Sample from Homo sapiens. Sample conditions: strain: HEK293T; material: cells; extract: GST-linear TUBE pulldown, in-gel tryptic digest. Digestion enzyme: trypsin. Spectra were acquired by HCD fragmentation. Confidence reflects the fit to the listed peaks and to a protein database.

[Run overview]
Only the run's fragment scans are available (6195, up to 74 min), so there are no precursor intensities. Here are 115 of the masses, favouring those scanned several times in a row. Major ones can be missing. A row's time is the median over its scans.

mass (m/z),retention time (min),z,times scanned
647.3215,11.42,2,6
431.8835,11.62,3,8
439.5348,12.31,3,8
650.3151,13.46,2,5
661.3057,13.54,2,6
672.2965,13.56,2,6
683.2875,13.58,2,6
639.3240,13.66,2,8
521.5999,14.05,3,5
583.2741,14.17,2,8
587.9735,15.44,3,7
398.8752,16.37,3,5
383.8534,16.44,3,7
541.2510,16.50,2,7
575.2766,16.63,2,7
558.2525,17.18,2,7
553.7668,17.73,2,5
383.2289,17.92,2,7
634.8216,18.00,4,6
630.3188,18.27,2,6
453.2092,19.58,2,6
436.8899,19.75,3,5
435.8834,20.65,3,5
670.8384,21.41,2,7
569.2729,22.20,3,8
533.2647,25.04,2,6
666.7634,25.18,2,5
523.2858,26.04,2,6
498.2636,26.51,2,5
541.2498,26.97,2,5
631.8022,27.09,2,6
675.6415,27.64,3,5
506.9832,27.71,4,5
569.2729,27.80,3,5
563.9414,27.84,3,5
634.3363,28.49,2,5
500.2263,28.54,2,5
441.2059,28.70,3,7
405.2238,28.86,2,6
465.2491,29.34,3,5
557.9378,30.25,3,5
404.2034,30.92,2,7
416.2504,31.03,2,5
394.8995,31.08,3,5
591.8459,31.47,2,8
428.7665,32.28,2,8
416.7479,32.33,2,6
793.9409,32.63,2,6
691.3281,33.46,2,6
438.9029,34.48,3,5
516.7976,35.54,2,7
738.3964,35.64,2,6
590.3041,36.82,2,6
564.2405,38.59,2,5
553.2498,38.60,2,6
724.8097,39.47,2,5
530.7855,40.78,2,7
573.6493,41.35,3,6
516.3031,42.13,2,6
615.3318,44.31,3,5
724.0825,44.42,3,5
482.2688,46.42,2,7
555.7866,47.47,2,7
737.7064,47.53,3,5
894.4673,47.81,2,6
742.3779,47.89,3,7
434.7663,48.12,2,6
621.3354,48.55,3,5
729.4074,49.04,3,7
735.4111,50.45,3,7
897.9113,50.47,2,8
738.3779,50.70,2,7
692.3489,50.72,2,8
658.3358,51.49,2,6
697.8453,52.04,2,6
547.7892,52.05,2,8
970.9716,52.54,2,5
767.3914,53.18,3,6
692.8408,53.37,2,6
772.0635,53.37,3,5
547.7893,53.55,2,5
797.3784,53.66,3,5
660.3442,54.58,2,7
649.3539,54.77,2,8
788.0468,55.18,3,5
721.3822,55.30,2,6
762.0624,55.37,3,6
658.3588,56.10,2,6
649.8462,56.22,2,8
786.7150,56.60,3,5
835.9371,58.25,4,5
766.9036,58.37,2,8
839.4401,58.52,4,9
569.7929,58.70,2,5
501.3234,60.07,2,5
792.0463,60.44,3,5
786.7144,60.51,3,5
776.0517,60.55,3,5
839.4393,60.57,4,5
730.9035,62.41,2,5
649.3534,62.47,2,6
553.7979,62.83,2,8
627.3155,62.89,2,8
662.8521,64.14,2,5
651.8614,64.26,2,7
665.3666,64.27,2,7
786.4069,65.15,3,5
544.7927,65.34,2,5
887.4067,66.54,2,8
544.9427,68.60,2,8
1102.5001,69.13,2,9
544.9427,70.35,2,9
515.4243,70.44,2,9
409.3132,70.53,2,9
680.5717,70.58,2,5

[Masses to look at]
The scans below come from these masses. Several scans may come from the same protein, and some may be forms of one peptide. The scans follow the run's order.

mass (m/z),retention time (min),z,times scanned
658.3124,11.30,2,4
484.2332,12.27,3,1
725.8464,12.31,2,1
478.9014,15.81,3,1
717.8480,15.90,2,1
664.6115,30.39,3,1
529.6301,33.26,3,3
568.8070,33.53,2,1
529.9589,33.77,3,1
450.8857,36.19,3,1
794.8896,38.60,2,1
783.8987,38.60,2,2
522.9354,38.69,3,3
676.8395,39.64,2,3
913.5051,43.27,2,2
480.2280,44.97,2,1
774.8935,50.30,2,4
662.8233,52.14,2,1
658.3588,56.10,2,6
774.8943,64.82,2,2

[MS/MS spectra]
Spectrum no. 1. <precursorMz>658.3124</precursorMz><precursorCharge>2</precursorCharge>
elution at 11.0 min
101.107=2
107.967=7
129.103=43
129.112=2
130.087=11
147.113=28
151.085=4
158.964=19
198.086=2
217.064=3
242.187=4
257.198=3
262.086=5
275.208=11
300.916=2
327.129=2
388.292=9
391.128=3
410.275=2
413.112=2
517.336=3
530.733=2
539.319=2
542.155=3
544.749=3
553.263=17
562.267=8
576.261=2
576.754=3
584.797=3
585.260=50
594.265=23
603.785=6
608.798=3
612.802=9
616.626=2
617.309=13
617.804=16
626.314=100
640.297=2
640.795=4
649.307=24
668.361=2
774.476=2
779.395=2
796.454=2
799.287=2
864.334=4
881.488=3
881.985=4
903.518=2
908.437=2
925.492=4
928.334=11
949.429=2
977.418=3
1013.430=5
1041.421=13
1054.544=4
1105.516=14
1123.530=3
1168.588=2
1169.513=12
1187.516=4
Top hit: M[Oxidation]NEEKEELKK, carrying a sodium ion in place of a proton (+21.982 Da) at an undetermined site
Match confidence: 0.90
Fragment assignments: 101.11 immonium K; 129.10 y1-H2O; 130.09 y1-NH3; 147.11 y1; 198.09 b2-CH4SO; 257.20 y2-H2O; 262.09 b2; 275.21 y2; 327.13 b3-CH4SO; 388.29 y3; 391.13 b3; 517.34 y4; 542.16 b4; 576.26 b9-H2O(2+); 576.75 b9-NH3(2+); 584.80 y9(2+); 585.26 b9(2+); 626.31 precursor-CH4SO(2+); 649.31 precursor-H2O(2+); 774.48 y6; 799.29 b6; 864.33 b7-CH4SO; 925.49 y7; 928.33 b7; 977.42 b8-CH4SO; 1013.43 a8; 1041.42 b8; 1054.54 y8; 1105.52 b9-CH4SO; 1168.59 y9; 1169.51 b9

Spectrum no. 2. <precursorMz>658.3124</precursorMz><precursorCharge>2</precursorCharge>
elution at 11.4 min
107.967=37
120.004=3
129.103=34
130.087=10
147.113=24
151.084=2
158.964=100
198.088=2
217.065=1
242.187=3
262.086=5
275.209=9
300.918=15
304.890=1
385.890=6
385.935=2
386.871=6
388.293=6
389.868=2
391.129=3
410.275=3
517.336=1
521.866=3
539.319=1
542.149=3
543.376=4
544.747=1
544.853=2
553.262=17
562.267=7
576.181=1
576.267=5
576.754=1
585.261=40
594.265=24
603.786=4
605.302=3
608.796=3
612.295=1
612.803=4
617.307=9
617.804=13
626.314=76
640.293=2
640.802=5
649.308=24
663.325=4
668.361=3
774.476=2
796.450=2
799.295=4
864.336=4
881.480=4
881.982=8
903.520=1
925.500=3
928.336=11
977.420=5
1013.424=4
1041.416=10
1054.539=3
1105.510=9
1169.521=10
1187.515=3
Same precursor as scan 1 and at about the same time. A modification may sit on another residue here, which would move the fragments between the two sites. The peaks in common include that scan's b9, b9(2+), y1, y2, y3, y4, y7 and y8.
Top hit: M[Oxidation]NEEKEELKK + a sodium ion in place of a proton (+21.982 Da) (site open)
Match confidence: 0.90
Fragment assignments: 129.10 y1-H2O; 130.09 y1-NH3; 147.11 y1; 198.09 b2-CH4SO; 262.09 b2; 275.21 y2; 388.29 y3; 391.13 b3; 517.34 y4; 576.75 b9-NH3(2+); 585.26 b9(2+); 626.31 precursor-CH4SO(2+); 649.31 precursor-H2O(2+); 668.36 y5; 796.45 y6; 799.30 b6; 864.34 b7-CH4SO; 925.50 y7; 928.34 b7; 977.42 b8-CH4SO; 1013.42 a8; 1041.42 b8; 1054.54 y8; 1105.51 b9-CH4SO; 1169.52 b9

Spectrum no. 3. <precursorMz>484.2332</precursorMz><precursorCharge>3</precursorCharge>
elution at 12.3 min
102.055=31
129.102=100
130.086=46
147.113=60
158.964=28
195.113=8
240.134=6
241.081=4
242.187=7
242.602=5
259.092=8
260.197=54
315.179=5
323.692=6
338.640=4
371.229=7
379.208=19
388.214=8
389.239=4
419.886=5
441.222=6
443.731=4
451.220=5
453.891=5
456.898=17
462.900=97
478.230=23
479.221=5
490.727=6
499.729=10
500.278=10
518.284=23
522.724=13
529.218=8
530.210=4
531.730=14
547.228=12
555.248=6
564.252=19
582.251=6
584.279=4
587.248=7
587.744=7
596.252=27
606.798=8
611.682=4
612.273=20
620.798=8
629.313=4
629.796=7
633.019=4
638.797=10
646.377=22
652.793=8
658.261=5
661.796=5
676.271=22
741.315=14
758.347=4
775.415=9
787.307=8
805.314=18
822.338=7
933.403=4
Top hit: ERM[Oxidation]NEEKEELK
Match confidence: 0.99
Fragment assignments: 102.06 a1; 129.10 y1-H2O; 130.09 y1-NH3; 147.11 y1; 241.08 internal-EE-H2O; 242.19 y2-H2O; 259.09 internal-EE; 260.20 y2; 315.18 y5-NH3(2+); 323.69 y5(2+); 338.64 b5(2+); 371.23 y3-H2O; 379.21 y6-H2O(2+); 388.21 y6(2+); 389.24 y3; 441.22 y10(3+); 443.73 y7-H2O(2+); 462.90 precursor-CH4SO(3+); 478.23 precursor-H2O(3+); 518.28 y4; 522.72 b8-H2O(2+); 529.22 b4-H2O; 531.73 b8(2+); 547.23 b4; 587.25 b9-H2O(2+); 587.74 b9-H2O(2+) M+1; 596.25 b9(2+); 612.27 b5-CH4SO; 646.38 y5; 652.79 b10(2+); 658.26 b5-H2O; 676.27 b5; 741.32 b6-CH4SO; 775.42 y6; 787.31 b6-H2O; 805.31 b6; 933.40 b7

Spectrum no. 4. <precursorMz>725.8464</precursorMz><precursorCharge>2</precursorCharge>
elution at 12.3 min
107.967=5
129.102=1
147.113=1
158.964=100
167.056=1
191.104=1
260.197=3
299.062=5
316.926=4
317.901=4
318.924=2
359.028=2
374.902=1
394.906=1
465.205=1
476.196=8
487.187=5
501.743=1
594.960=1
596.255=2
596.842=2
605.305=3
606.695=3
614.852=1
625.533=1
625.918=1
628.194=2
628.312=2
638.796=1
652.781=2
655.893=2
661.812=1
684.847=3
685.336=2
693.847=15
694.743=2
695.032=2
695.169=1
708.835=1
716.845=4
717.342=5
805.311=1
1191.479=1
Same neutral mass as scan 3, in a different charge state and at about the same time. Recurring here: scan 3's b6, b9(2+), b10(2+), y1 and y2.
Top hit: ERM[Oxidation]NEEKEELK
Match confidence: 0.90
Fragment assignments: 129.10 y1-H2O; 147.11 y1; 260.20 y2; 596.26 b9(2+); 652.78 b10(2+); 693.85 precursor-CH4SO(2+); 716.85 precursor-H2O(2+); 717.34 precursor-NH3(2+); 805.31 b6; 1191.48 b9

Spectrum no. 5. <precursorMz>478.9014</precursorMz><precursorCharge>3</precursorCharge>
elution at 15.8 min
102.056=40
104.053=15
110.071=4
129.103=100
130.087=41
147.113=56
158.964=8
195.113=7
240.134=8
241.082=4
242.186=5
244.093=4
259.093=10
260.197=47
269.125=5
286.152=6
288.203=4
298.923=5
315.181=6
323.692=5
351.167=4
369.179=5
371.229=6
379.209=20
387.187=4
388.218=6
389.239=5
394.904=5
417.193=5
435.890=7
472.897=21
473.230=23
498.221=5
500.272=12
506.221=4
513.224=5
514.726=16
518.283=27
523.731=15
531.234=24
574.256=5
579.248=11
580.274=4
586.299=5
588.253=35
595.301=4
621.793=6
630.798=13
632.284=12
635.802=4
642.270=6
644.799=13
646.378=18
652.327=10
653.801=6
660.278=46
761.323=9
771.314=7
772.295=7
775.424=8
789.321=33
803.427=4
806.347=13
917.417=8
Relative to scan 3, this peptide measures about 16.00 Da lighter. Recurring here: scan 3's y1, y2, y3, y4, y5, y5(2+), y6 and y6(2+). Moved by the same mass, divided by the ion's charge: that scan's b4 to 531.23, b5 to 660.28, b6 to 789.32, b7 to 917.42, b8(2+) to 523.73.
Top hit: ERMNEEKEELK
Match confidence: 0.99
Fragment assignments: 102.06 a1; 104.05 immonium M; 129.10 y1-H2O; 130.09 y1-NH3; 147.11 y1; 241.08 internal-EE-H2O; 242.19 y2-H2O; 244.09 internal-NE; 259.09 internal-EE; 260.20 y2; 269.13 b2-NH3; 286.15 b2; 315.18 y5-NH3(2+); 323.69 y5(2+); 369.18 internal-EEK-H2O; 371.23 y3-H2O; 379.21 y6-H2O(2+); 387.19 internal-EEK; 388.22 y6(2+); 389.24 y3; 417.19 b3; 435.89 y10(3+); 472.90 precursor-H2O(3+); 473.23 precursor-NH3(3+); 500.27 y4-H2O; 513.22 b4-H2O; 514.73 b8-H2O(2+); 518.28 y4; 523.73 b8(2+); 531.23 b4; 579.25 b9-H2O(2+); 588.25 b9(2+); 632.28 a5; 642.27 b5-H2O; 644.80 b10(2+); 646.38 y5; 660.28 b5; 761.32 a6; 771.31 b6-H2O; 772.30 b6-NH3; 775.42 y6; 789.32 b6; 917.42 b7

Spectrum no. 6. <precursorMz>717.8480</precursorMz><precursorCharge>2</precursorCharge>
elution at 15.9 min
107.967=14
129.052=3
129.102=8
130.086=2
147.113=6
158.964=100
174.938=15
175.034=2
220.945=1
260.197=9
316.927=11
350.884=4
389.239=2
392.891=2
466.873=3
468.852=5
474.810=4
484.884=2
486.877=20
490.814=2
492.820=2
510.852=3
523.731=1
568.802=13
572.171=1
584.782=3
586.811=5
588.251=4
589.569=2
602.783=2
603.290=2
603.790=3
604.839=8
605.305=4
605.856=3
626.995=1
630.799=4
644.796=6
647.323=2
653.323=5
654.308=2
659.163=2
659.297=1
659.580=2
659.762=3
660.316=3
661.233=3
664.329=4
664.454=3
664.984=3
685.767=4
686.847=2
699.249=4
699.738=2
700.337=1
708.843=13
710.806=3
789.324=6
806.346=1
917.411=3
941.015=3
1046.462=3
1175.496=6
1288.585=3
Same neutral mass as scan 5, at another charge and at about the same time. Recurring here: that scan's b6, b7, b8(2+), b9(2+), b10(2+), y1, y2 and y3.
Top hit: ERMNEEKEELK
Match confidence: 0.99
Fragment assignments: 129.10 y1-H2O; 130.09 y1-NH3; 147.11 y1; 260.20 y2; 389.24 y3; 523.73 b8(2+); 588.25 b9(2+); 644.80 b10(2+); 653.32 y10(2+); 708.84 precursor-H2O(2+); 789.32 b6; 917.41 b7; 1046.46 b8; 1175.50 b9; 1288.59 b10

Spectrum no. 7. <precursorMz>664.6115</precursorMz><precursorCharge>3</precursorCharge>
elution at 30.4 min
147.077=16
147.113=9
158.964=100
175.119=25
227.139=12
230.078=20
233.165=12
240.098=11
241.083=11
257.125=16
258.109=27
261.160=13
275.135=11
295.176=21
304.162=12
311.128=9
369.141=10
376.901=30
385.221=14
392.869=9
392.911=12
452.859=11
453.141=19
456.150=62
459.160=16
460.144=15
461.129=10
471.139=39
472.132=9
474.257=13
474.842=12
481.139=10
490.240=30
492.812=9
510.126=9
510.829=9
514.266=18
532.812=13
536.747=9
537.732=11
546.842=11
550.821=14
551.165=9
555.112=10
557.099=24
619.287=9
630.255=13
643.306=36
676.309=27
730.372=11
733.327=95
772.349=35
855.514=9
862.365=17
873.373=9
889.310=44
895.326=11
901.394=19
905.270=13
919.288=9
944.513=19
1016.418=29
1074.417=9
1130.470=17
Top hit: RLDEEEEDNEGGEWER
Match confidence: 0.99
Fragment assignments: 175.12 y1; 304.16 y2; 385.22 b3; 490.24 y3; 514.27 b4; 619.29 y4; 630.26 b10(2+); 643.31 b5; 676.31 y5; 733.33 y6; 772.35 b6; 862.37 y7; 901.39 b7; 1016.42 b8; 1074.42 y9-NH3; 1130.47 b9

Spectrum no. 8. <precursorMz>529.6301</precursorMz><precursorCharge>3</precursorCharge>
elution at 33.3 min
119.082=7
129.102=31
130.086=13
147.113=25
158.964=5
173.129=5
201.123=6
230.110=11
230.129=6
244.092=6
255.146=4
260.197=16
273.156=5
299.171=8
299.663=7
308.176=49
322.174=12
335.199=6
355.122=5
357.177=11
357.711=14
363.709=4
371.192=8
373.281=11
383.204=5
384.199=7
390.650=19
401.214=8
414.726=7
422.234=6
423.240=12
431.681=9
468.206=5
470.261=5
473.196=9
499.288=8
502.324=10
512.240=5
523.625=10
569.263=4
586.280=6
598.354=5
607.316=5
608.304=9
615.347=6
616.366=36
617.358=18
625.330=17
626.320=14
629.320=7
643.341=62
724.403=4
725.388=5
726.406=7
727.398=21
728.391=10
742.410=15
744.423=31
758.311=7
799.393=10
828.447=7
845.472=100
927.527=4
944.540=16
Top hit: KENKELTLENQIK
Match confidence: 0.90
Fragment assignments: 129.10 y1-H2O; 130.09 y1-NH3; 147.11 y1; 260.20 y2; 357.18 internal-LEN; 363.71 y6-H2O(2+); 414.73 y7-NH3(2+); 422.23 b7(2+); 423.24 y7(2+); 470.26 b8-NH3(2+); 523.63 precursor-H2O(3+); 629.32 b5; 724.40 b6-H2O; 725.39 b6-NH3; 727.40 y6-NH3; 742.41 b6; 744.42 y6; 828.45 y7-NH3; 845.47 y7

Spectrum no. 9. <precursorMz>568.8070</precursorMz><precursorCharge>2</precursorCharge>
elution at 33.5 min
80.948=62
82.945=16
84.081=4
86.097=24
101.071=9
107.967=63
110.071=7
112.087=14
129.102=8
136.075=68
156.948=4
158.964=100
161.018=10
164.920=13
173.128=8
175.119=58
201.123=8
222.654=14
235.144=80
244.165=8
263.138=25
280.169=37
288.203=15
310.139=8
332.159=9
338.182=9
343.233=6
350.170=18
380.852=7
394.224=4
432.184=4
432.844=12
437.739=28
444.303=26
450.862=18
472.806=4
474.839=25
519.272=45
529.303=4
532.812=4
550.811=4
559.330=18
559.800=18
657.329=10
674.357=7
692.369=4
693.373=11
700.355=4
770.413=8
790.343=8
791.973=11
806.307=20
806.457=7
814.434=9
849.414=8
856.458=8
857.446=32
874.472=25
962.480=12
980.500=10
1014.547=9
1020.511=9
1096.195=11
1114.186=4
Top hit: VYSLDDIRR
Match confidence: 0.90
Could also be: VYSLDDRIR (confidence 0.10)
Fragment assignments, assuming the first: 86.10 immonium L/I; 112.09 immonium R-NH3; 136.08 immonium Y; 173.13 internal-SL-CO; 175.12 y1; 201.12 internal-SL; 235.14 a2; 263.14 b2; 280.17 y4(2+); 332.16 b3-H2O; 350.17 b3; 394.22 y6(2+); 437.74 y7(2+); 444.30 y3; 519.27 y8(2+); 559.33 y4; 559.80 precursor-H2O(2+); 657.33 y5-NH3; 674.36 y5; 770.41 y6-NH3; 856.46 y7-H2O; 857.45 y7-NH3; 874.47 y7; 1020.51 y8-NH3

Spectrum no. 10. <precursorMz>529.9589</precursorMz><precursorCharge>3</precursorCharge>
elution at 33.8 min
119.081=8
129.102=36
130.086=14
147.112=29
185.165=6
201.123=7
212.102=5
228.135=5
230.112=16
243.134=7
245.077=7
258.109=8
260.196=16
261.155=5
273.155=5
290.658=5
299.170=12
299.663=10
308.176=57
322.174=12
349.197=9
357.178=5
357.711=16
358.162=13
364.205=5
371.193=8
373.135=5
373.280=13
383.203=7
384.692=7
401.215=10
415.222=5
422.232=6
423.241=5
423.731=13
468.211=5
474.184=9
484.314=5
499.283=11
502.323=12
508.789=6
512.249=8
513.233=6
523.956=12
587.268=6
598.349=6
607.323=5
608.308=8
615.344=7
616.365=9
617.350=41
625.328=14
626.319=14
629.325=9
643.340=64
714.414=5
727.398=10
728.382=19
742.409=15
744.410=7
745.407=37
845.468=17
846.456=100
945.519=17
Top hit: KENKELTLEN[Deamidated]QIK
Match confidence: 0.40
Could also be: KENKELTLENQ[Deamidated]IK (confidence 0.15)
Fragment assignments, assuming the first: 129.10 y1-H2O; 130.09 y1-NH3; 147.11 y1; 260.20 y2; 357.18 internal-N[Deamidated]QI; 358.16 internal-LEN[Deamidated]; 364.21 y6-H2O(2+); 373.14 internal-EN[Deamidated]Q; 415.22 y7-NH3(2+); 422.23 b7(2+); 423.73 y7(2+); 523.96 precursor-H2O(3+); 629.33 b5; 714.41 a6; 727.40 y6-H2O; 728.38 y6-NH3; 742.41 b6; 745.41 y6; 846.46 y7

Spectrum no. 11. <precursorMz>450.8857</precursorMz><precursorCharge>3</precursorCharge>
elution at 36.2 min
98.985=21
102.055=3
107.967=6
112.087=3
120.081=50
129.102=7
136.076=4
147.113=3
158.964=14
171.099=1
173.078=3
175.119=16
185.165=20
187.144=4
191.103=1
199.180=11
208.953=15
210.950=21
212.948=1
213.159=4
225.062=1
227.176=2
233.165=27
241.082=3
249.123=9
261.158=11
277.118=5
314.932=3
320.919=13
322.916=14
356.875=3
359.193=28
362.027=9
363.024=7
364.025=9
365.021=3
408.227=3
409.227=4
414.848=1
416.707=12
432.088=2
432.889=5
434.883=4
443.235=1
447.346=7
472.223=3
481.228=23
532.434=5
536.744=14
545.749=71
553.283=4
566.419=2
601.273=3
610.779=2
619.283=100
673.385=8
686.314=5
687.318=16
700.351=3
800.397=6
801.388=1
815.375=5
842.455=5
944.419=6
Top hit: IFEEDFQRE[Dehydrated]R
Match confidence: 0.75
Fragment assignments: 102.06 immonium E; 112.09 immonium R-NH3; 120.08 immonium F; 175.12 y1; 233.17 a2; 249.12 internal-FE-CO; 261.16 b2; 277.12 internal-FE; 359.19 y5(2+); 416.71 y6(2+); 472.22 y7-H2O(2+); 481.23 y7(2+); 536.74 y8-H2O(2+); 545.75 y8(2+); 553.28 y4-NH3; 619.28 y9(2+); 700.35 y5-NH3; 815.38 y6-NH3; 944.42 y7-NH3

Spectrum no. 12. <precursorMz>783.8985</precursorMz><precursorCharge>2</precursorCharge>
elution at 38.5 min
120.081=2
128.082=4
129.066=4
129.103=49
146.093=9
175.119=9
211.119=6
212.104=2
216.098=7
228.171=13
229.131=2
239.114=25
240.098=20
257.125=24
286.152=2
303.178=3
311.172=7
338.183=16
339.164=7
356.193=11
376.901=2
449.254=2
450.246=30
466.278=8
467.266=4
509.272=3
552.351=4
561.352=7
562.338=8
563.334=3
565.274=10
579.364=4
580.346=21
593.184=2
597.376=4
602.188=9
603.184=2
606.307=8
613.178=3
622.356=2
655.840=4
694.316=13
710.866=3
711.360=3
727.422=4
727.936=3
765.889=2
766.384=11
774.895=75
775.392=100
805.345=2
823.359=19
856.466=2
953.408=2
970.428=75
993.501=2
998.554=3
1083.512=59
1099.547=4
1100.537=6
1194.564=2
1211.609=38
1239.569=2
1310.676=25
Top hit: QQVKIFEEDFQR
Match confidence: 0.99
Fragment assignments: 120.08 immonium F; 175.12 y1; 228.17 internal-VK; 229.13 a2; 239.11 b2-H2O; 240.10 b2-NH3; 257.13 b2; 286.15 y2-NH3; 303.18 y2; 338.18 b3-H2O; 339.16 b3-NH3; 356.19 b3; 450.25 y3; 466.28 b4-H2O; 467.27 b4-NH3; 565.27 y4; 579.36 b5-H2O; 580.35 b5-NH3; 597.38 b5; 606.31 y9(2+); 655.84 y10(2+); 694.32 y5; 710.87 y11-H2O(2+); 711.36 y11-NH3(2+); 727.42 b6-NH3; 774.90 precursor-H2O(2+); 775.39 precursor-NH3(2+); 805.35 y6-H2O; 823.36 y6; 856.47 b7-NH3; 953.41 y7-NH3; 970.43 y7; 1083.51 y8; 1099.55 b9-H2O; 1100.54 b9-NH3; 1211.61 y9; 1310.68 y10

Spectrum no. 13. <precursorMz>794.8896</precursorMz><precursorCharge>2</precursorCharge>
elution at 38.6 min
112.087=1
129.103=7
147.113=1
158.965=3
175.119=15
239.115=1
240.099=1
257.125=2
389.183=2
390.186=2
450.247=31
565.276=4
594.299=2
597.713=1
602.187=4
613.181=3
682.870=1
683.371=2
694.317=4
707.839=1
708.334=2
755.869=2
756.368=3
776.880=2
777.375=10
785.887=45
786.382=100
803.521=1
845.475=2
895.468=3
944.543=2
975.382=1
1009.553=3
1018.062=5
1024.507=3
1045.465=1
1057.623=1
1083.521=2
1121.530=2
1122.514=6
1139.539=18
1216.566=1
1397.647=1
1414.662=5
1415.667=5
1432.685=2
Top hit: QQVKIFEEDFQR + a sodium ion in place of a proton (+21.982 Da) (site open)
Match confidence: 0.40
Fragment assignments: 112.09 immonium R-NH3; 175.12 y1; 239.12 b2-H2O; 240.10 b2-NH3; 257.13 b2; 450.25 y3; 565.28 y4; 694.32 y5; 707.84 b11(2+); 785.89 precursor-H2O(2+); 786.38 precursor-NH3(2+); 895.47 b7; 975.38 y7-NH3; 1024.51 b8; 1121.53 b9-H2O; 1122.51 b9-NH3; 1139.54 b9; 1216.57 y9-NH3; 1397.65 b11-NH3; 1414.66 b11; 1415.67 b11 M+1

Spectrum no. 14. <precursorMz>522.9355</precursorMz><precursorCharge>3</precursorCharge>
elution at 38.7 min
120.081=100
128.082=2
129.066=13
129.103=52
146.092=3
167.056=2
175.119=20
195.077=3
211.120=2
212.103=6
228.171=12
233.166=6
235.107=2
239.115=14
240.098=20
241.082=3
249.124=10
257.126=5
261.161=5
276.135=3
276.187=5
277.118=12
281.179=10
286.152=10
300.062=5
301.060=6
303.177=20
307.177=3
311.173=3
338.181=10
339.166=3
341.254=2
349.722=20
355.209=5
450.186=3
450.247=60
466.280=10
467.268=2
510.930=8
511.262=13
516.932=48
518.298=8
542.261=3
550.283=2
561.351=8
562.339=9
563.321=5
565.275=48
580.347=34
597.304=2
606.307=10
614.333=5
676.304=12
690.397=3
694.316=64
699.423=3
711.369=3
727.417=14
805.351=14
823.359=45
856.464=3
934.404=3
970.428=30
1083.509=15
Same neutral mass as scan 12, in a different charge state and at about the same time. Shared peaks include scan 12's y2, y3, y4, y5, y6, y7, y8 and y9(2+).
Top hit: QQVKIFEEDFQR
Match confidence: 0.99
Fragment assignments: 120.08 immonium F; 175.12 y1; 228.17 internal-VK; 233.17 internal-IF-CO; 239.12 b2-H2O; 240.10 b2-NH3; 249.12 internal-FE-CO; 257.13 b2; 261.16 internal-IF; 276.14 internal-FQ; 277.12 internal-FE; 286.15 y2-NH3; 303.18 y2; 338.18 b3-H2O; 339.17 b3-NH3; 341.25 internal-VKI; 450.25 y3; 466.28 b4-H2O; 516.93 precursor-H2O(3+); 518.30 internal-KIFE; 542.26 y8(2+); 565.28 y4; 580.35 b5-NH3; 597.30 y9-H2O(2+); 606.31 y9(2+); 676.30 y5-H2O; 694.32 y5; 727.42 b6-NH3; 805.35 y6-H2O; 823.36 y6; 856.46 b7-NH3; 970.43 y7; 1083.51 y8

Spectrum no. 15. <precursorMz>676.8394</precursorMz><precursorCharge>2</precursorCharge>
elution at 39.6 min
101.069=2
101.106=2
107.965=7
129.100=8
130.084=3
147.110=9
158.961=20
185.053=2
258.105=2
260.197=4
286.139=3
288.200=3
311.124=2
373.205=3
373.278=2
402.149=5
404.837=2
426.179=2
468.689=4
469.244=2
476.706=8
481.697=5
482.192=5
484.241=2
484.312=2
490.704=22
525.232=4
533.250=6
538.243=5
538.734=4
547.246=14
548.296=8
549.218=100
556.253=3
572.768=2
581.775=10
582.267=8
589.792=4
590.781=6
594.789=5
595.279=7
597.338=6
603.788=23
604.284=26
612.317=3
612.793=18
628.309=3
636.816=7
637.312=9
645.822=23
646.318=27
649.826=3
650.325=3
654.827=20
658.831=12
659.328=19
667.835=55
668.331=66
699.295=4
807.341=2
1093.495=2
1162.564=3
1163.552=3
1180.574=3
Top hit: none found

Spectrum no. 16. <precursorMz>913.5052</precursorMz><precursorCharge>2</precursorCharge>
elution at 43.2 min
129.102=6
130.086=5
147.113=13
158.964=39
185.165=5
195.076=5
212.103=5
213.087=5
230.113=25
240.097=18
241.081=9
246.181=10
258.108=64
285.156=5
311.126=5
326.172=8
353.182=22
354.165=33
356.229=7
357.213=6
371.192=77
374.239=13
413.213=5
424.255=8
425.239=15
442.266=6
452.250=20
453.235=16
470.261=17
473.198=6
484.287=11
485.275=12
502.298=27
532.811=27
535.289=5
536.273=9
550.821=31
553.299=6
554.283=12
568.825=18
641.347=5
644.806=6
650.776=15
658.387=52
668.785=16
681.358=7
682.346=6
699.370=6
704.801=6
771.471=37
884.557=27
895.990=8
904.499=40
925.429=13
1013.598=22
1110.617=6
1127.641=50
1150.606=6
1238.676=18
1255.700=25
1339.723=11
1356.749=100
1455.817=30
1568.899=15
Top hit: QELVTQNELLK[Formyl]QQVK
Match confidence: 0.90
Fragment assignments: 129.10 y1-H2O; 130.09 y1-NH3; 147.11 y1; 230.11 a2; 240.10 b2-H2O; 241.08 b2-NH3; 246.18 y2; 258.11 b2; 285.16 internal-K[Formyl]Q; 353.18 b3-H2O; 354.17 b3-NH3; 356.23 y3-H2O; 357.21 y3-NH3; 371.19 b3; 374.24 y3; 413.21 internal-K[Formyl]QQ; 442.27 a4; 452.25 b4-H2O; 453.24 b4-NH3; 470.26 b4; 473.20 internal-TQNE; 484.29 y4-H2O; 485.28 y4-NH3; 502.30 y4; 553.30 b5-H2O; 554.28 b5-NH3; 658.39 y5; 681.36 b6-H2O; 682.35 b6-NH3; 699.37 b6; 771.47 y6; 884.56 y7; 904.50 precursor-H2O(2+); 925.43 b8-NH3; 1013.60 y8; 1110.62 y9-NH3; 1127.64 y9; 1150.61 b10-H2O; 1238.68 y10-NH3; 1255.70 y10; 1339.72 y11-NH3; 1356.75 y11; 1455.82 y12; 1568.90 y13

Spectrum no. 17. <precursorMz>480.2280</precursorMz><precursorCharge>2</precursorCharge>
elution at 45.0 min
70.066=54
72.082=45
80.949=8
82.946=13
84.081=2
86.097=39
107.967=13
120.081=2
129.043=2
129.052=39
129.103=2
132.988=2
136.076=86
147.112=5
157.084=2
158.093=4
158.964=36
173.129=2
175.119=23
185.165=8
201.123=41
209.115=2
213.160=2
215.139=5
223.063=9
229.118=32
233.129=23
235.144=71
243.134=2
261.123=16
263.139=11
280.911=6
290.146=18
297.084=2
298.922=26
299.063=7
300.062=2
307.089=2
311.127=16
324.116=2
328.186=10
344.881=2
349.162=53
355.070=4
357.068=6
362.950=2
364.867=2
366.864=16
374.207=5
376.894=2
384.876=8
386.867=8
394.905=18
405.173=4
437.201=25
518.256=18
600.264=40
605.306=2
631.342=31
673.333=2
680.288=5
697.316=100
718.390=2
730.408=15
Top hit: VYPYLC[+45.9877]R
Match confidence: 0.90
Fragment assignments: 70.07 immonium P; 72.08 immonium V; 86.10 immonium L/I; 136.08 immonium Y; 158.09 y1-NH3; 175.12 y1; 233.13 internal-YP-CO; 235.14 a2; 261.12 internal-YP; 263.14 b2; 307.09 y2-NH3; 324.12 y2; 349.16 y5(2+); 374.21 internal-PYL; 437.20 y3; 600.26 y4; 680.29 y5-NH3; 697.32 y5

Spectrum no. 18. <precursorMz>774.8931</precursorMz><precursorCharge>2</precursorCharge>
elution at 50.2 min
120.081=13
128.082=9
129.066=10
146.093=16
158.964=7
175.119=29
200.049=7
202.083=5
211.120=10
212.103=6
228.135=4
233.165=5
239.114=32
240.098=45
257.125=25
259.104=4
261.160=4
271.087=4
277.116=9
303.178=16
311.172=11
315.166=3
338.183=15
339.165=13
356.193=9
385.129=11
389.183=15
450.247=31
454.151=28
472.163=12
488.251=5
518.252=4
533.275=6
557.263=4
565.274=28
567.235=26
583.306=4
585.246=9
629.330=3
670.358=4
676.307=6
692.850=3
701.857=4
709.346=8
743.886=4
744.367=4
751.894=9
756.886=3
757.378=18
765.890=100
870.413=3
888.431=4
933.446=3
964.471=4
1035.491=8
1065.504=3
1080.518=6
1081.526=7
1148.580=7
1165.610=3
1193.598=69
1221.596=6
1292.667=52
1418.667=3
Compared with scan 12, the neutral mass is about 18.01 Da lighter. Recurring here: that scan's b2, b3, y1, y2, y3 and y4. Moved by the same mass: scan 12's y5 to 676.31, y8 to 1065.50, y9 to 1193.60, y10 to 1292.67.
Top hit: QQVKIFEE[Dehydrated]DFQR
Match confidence: 0.75
Could also be: QQVKIFE[Dehydrated]EDFQR (confidence 0.10)
Fragment assignments, assuming the first: 120.08 immonium F; 175.12 y1; 228.14 internal-QV; 233.17 internal-IF-CO; 239.11 b2-H2O; 240.10 b2-NH3; 257.13 b2; 261.16 internal-IF; 277.12 internal-FE; 303.18 y2; 338.18 b3-H2O; 339.17 b3-NH3; 356.19 b3; 450.25 y3; 565.27 y4; 676.31 y5; 701.86 y11-H2O(2+); 765.89 precursor-H2O(2+); 1065.50 y8; 1081.53 b9-H2O; 1193.60 y9; 1292.67 y10

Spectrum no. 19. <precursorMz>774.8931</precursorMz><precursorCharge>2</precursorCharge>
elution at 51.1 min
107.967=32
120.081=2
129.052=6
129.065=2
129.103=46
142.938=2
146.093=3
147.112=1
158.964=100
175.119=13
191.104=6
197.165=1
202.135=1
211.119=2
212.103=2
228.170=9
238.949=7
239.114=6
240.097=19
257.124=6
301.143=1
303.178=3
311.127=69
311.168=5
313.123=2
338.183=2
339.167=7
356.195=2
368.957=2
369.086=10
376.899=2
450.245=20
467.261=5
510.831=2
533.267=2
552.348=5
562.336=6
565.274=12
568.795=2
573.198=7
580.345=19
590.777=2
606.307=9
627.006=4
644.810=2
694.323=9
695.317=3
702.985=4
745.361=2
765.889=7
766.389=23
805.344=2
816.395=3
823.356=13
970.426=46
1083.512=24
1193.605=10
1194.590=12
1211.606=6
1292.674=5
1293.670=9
Top hit: no reliable match

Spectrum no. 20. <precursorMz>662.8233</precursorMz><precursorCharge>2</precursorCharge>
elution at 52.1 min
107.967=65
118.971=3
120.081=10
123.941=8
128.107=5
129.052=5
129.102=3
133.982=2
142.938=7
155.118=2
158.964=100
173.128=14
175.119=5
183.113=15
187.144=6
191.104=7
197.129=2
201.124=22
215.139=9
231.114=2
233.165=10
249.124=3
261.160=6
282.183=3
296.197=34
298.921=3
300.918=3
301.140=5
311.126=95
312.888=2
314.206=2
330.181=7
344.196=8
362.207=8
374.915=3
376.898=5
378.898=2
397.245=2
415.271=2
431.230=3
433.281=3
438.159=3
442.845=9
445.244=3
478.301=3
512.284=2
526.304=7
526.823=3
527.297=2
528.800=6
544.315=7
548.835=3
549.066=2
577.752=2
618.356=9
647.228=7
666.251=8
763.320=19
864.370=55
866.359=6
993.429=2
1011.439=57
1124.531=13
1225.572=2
Top hit: VTIFTVPENC[+45.9877]R
Match confidence: 0.90
Fragment assignments: 120.08 immonium F; 173.13 a2; 175.12 y1; 183.11 b2-H2O; 201.12 b2; 296.20 b3-H2O; 314.21 b3; 344.20 internal-TIF-H2O; 362.21 internal-TIF; 438.16 y3; 445.24 internal-FTVP; 544.32 b5-H2O; 647.23 y5-NH3; 763.32 y6; 864.37 y7; 993.43 y8-H2O; 1011.44 y8; 1124.53 y9; 1225.57 y10

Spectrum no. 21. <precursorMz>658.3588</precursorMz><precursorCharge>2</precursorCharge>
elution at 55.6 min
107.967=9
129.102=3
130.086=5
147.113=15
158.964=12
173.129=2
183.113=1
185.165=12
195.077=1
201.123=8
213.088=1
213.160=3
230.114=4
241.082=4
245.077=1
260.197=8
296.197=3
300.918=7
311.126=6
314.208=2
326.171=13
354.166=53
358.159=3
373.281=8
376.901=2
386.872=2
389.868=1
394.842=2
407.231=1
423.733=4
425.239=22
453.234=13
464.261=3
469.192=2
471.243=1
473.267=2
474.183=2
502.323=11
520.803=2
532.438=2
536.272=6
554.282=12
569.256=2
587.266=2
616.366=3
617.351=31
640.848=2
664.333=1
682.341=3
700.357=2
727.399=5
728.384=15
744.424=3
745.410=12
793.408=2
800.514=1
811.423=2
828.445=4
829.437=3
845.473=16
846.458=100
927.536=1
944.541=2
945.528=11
Against scan 16, the neutral mass is about 510.29 Da lighter. The peaks in common include scan 16's y1. Shifted by that mass: that scan's y9 to 617.35 (y5 here), y10 to 745.41 (y6 here), y11 to 846.46 (y7 here), y12 to 945.53 (y8 here).
Top hit: QELVTQN[Deamidated]ELLK
Match confidence: 0.90
Could also be: QELVTQ[Deamidated]NELLK (confidence 0.05)
Fragment assignments, assuming the first: 129.10 y1-H2O; 130.09 y1-NH3; 147.11 y1; 173.13 internal-VT-CO; 183.11 internal-VT-H2O; 185.17 internal-LV-CO; 201.12 internal-VT; 213.16 internal-LV; 230.11 a2; 241.08 b2-NH3; 245.08 internal-N[Deamidated]E; 260.20 y2; 296.20 internal-LVT-H2O; 314.21 internal-LVT; 354.17 b3-NH3; 358.16 internal-N[Deamidated]EL; 373.28 y3; 423.73 y7(2+); 453.23 b4-NH3; 464.26 y8-H2O(2+); 471.24 internal-N[Deamidated]ELL; 473.27 y8(2+); 474.18 internal-TQN[Deamidated]E; 502.32 y4; 520.80 y9-H2O(2+); 554.28 b5-NH3; 617.35 y5; 682.34 b6-NH3; 727.40 y6-H2O; 728.38 y6-NH3; 745.41 y6; 828.45 y7-H2O; 829.44 y7-NH3; 846.46 y7; 945.53 y8

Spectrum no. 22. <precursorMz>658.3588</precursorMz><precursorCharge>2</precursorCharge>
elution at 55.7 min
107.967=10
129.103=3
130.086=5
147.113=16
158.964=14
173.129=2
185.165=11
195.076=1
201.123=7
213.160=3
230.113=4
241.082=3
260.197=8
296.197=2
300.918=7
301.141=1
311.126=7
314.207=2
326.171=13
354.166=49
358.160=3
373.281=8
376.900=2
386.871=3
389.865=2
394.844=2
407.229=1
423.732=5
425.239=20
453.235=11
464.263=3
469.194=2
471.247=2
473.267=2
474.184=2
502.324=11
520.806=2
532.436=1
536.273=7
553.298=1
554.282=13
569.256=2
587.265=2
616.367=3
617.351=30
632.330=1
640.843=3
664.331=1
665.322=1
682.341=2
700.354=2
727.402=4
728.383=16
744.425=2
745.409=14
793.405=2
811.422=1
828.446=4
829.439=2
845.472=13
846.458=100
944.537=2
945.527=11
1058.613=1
The same precursor as scan 21 and at about the same time. The peaks in common include that scan's y3, y4, y5, y6, y7, y7(2+), y8 and y8(2+).
Top hit: QELVTQN[Deamidated]ELLK
Match confidence: 0.85
Could also be: QELVTQ[Deamidated]NELLK (confidence 0.10)
Fragment assignments, assuming the first: 129.10 y1-H2O; 130.09 y1-NH3; 147.11 y1; 173.13 internal-VT-CO; 185.17 internal-LV-CO; 201.12 internal-VT; 213.16 internal-LV; 230.11 a2; 241.08 b2-NH3; 260.20 y2; 296.20 internal-LVT-H2O; 314.21 internal-LVT; 354.17 b3-NH3; 358.16 internal-N[Deamidated]EL; 373.28 y3; 423.73 y7(2+); 453.24 b4-NH3; 464.26 y8-H2O(2+); 471.25 internal-N[Deamidated]ELL; 473.27 y8(2+); 474.18 internal-TQN[Deamidated]E; 502.32 y4; 520.81 y9-H2O(2+); 553.30 b5-H2O; 554.28 b5-NH3; 617.35 y5; 682.34 b6-NH3; 727.40 y6-H2O; 728.38 y6-NH3; 745.41 y6; 828.45 y7-H2O; 846.46 y7; 945.53 y8; 1058.61 y9

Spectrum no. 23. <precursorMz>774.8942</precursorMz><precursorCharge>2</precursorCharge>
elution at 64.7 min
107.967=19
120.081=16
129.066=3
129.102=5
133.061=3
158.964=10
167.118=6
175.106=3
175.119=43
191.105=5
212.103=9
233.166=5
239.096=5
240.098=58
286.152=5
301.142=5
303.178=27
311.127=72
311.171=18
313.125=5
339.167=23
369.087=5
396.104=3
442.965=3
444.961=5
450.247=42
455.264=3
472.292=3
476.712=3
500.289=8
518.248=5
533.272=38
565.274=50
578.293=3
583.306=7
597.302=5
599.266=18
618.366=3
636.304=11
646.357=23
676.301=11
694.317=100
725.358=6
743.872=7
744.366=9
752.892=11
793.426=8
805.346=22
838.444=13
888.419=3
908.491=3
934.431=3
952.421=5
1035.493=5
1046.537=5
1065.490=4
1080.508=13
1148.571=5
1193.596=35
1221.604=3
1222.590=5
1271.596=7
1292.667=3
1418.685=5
Against scan 12, the neutral mass is about 18.01 Da lighter. Recurring here: that scan's y1, y2, y3, y4 and y5. Shifted by that mass, divided by the ion's charge: scan 12's y6 to 805.35, y7 to 952.42, y9 to 1193.60, y9(2+) to 597.30, y10 to 1292.67.
Top hit: QQVKIFE[Dehydrated]EDFQR
Match confidence: 0.85
Fragment assignments: 120.08 immonium F; 175.12 y1; 240.10 b2-NH3; 286.15 y2-NH3; 303.18 y2; 339.17 b3-NH3; 450.25 y3; 476.71 y7(2+); 500.29 internal-KIFE[Dehydrated]; 565.27 y4; 597.30 y9(2+); 676.30 y5-H2O; 694.32 y5; 805.35 y6; 838.44 b7-NH3; 952.42 y7; 1193.60 y9; 1292.67 y10

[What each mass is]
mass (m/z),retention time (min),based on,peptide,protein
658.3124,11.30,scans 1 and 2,M[Oxidation]NEEKEELKK with a sodium ion in place of a proton (+21.982 Da) (unlocalised),TNIP1
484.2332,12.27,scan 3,ERM[Oxidation]NEEKEELK,TNIP1
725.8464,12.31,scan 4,ERM[Oxidation]NEEKEELK,TNIP1
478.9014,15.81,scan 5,ERMNEEKEELK,TNIP1
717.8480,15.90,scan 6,ERMNEEKEELK,TNIP1
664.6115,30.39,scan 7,RLDEEEEDNEGGEWER,EIF3C
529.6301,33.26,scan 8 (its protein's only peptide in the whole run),KENKELTLENQIK,JMJD1C (rests on one peptide)
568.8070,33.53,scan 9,VYSLDDIRR,MCM6
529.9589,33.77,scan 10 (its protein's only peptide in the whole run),KENKELTLEN[Deamidated]QIK (only a guess),"JMJD1C, if the peptide is right (rests on one peptide)"
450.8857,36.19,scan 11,IFEEDFQRE[Dehydrated]R (uncertain),"TNIP1, if the peptide is right"
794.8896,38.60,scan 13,"QQVKIFEEDFQR and a sodium ion in place of a proton (+21.982 Da), position not fixed by the fragments (only a guess)","TNIP1, if the peptide is right"
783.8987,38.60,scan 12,QQVKIFEEDFQR,TNIP1
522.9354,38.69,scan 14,QQVKIFEEDFQR,TNIP1
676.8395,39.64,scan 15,no label,-
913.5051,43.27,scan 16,QELVTQNELLK[Formyl]QQVK,TNIP1
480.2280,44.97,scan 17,VYPYLC[+45.9877]R,MCM6
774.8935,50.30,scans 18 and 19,QQVKIFEE[Dehydrated]DFQR (site uncertain),TNIP1
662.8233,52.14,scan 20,VTIFTVPENC[+45.9877]R,"DSC1, a contaminant"
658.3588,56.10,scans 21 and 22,QELVTQN[Deamidated]ELLK (site uncertain),TNIP1
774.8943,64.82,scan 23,QQVKIFE[Dehydrated]EDFQR,TNIP1

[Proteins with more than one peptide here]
- Scans 1, 2, 3, 4, 5, 6, 12, 14, 16, 18, 21, 22 and 23: 5 peptides of TNFAIP3-interacting protein 1 (TNIP1, Q15025). These scans cover residues 453-475 and 481-492 of its 636 residues. Scans 11 and 13 may belong here too.
- Scans 9 and 17: 2 peptides of DNA replication licensing factor MCM6 (MCM6, Q14566). These scans cover residues 86-92 and 566-574 of its 821 residues.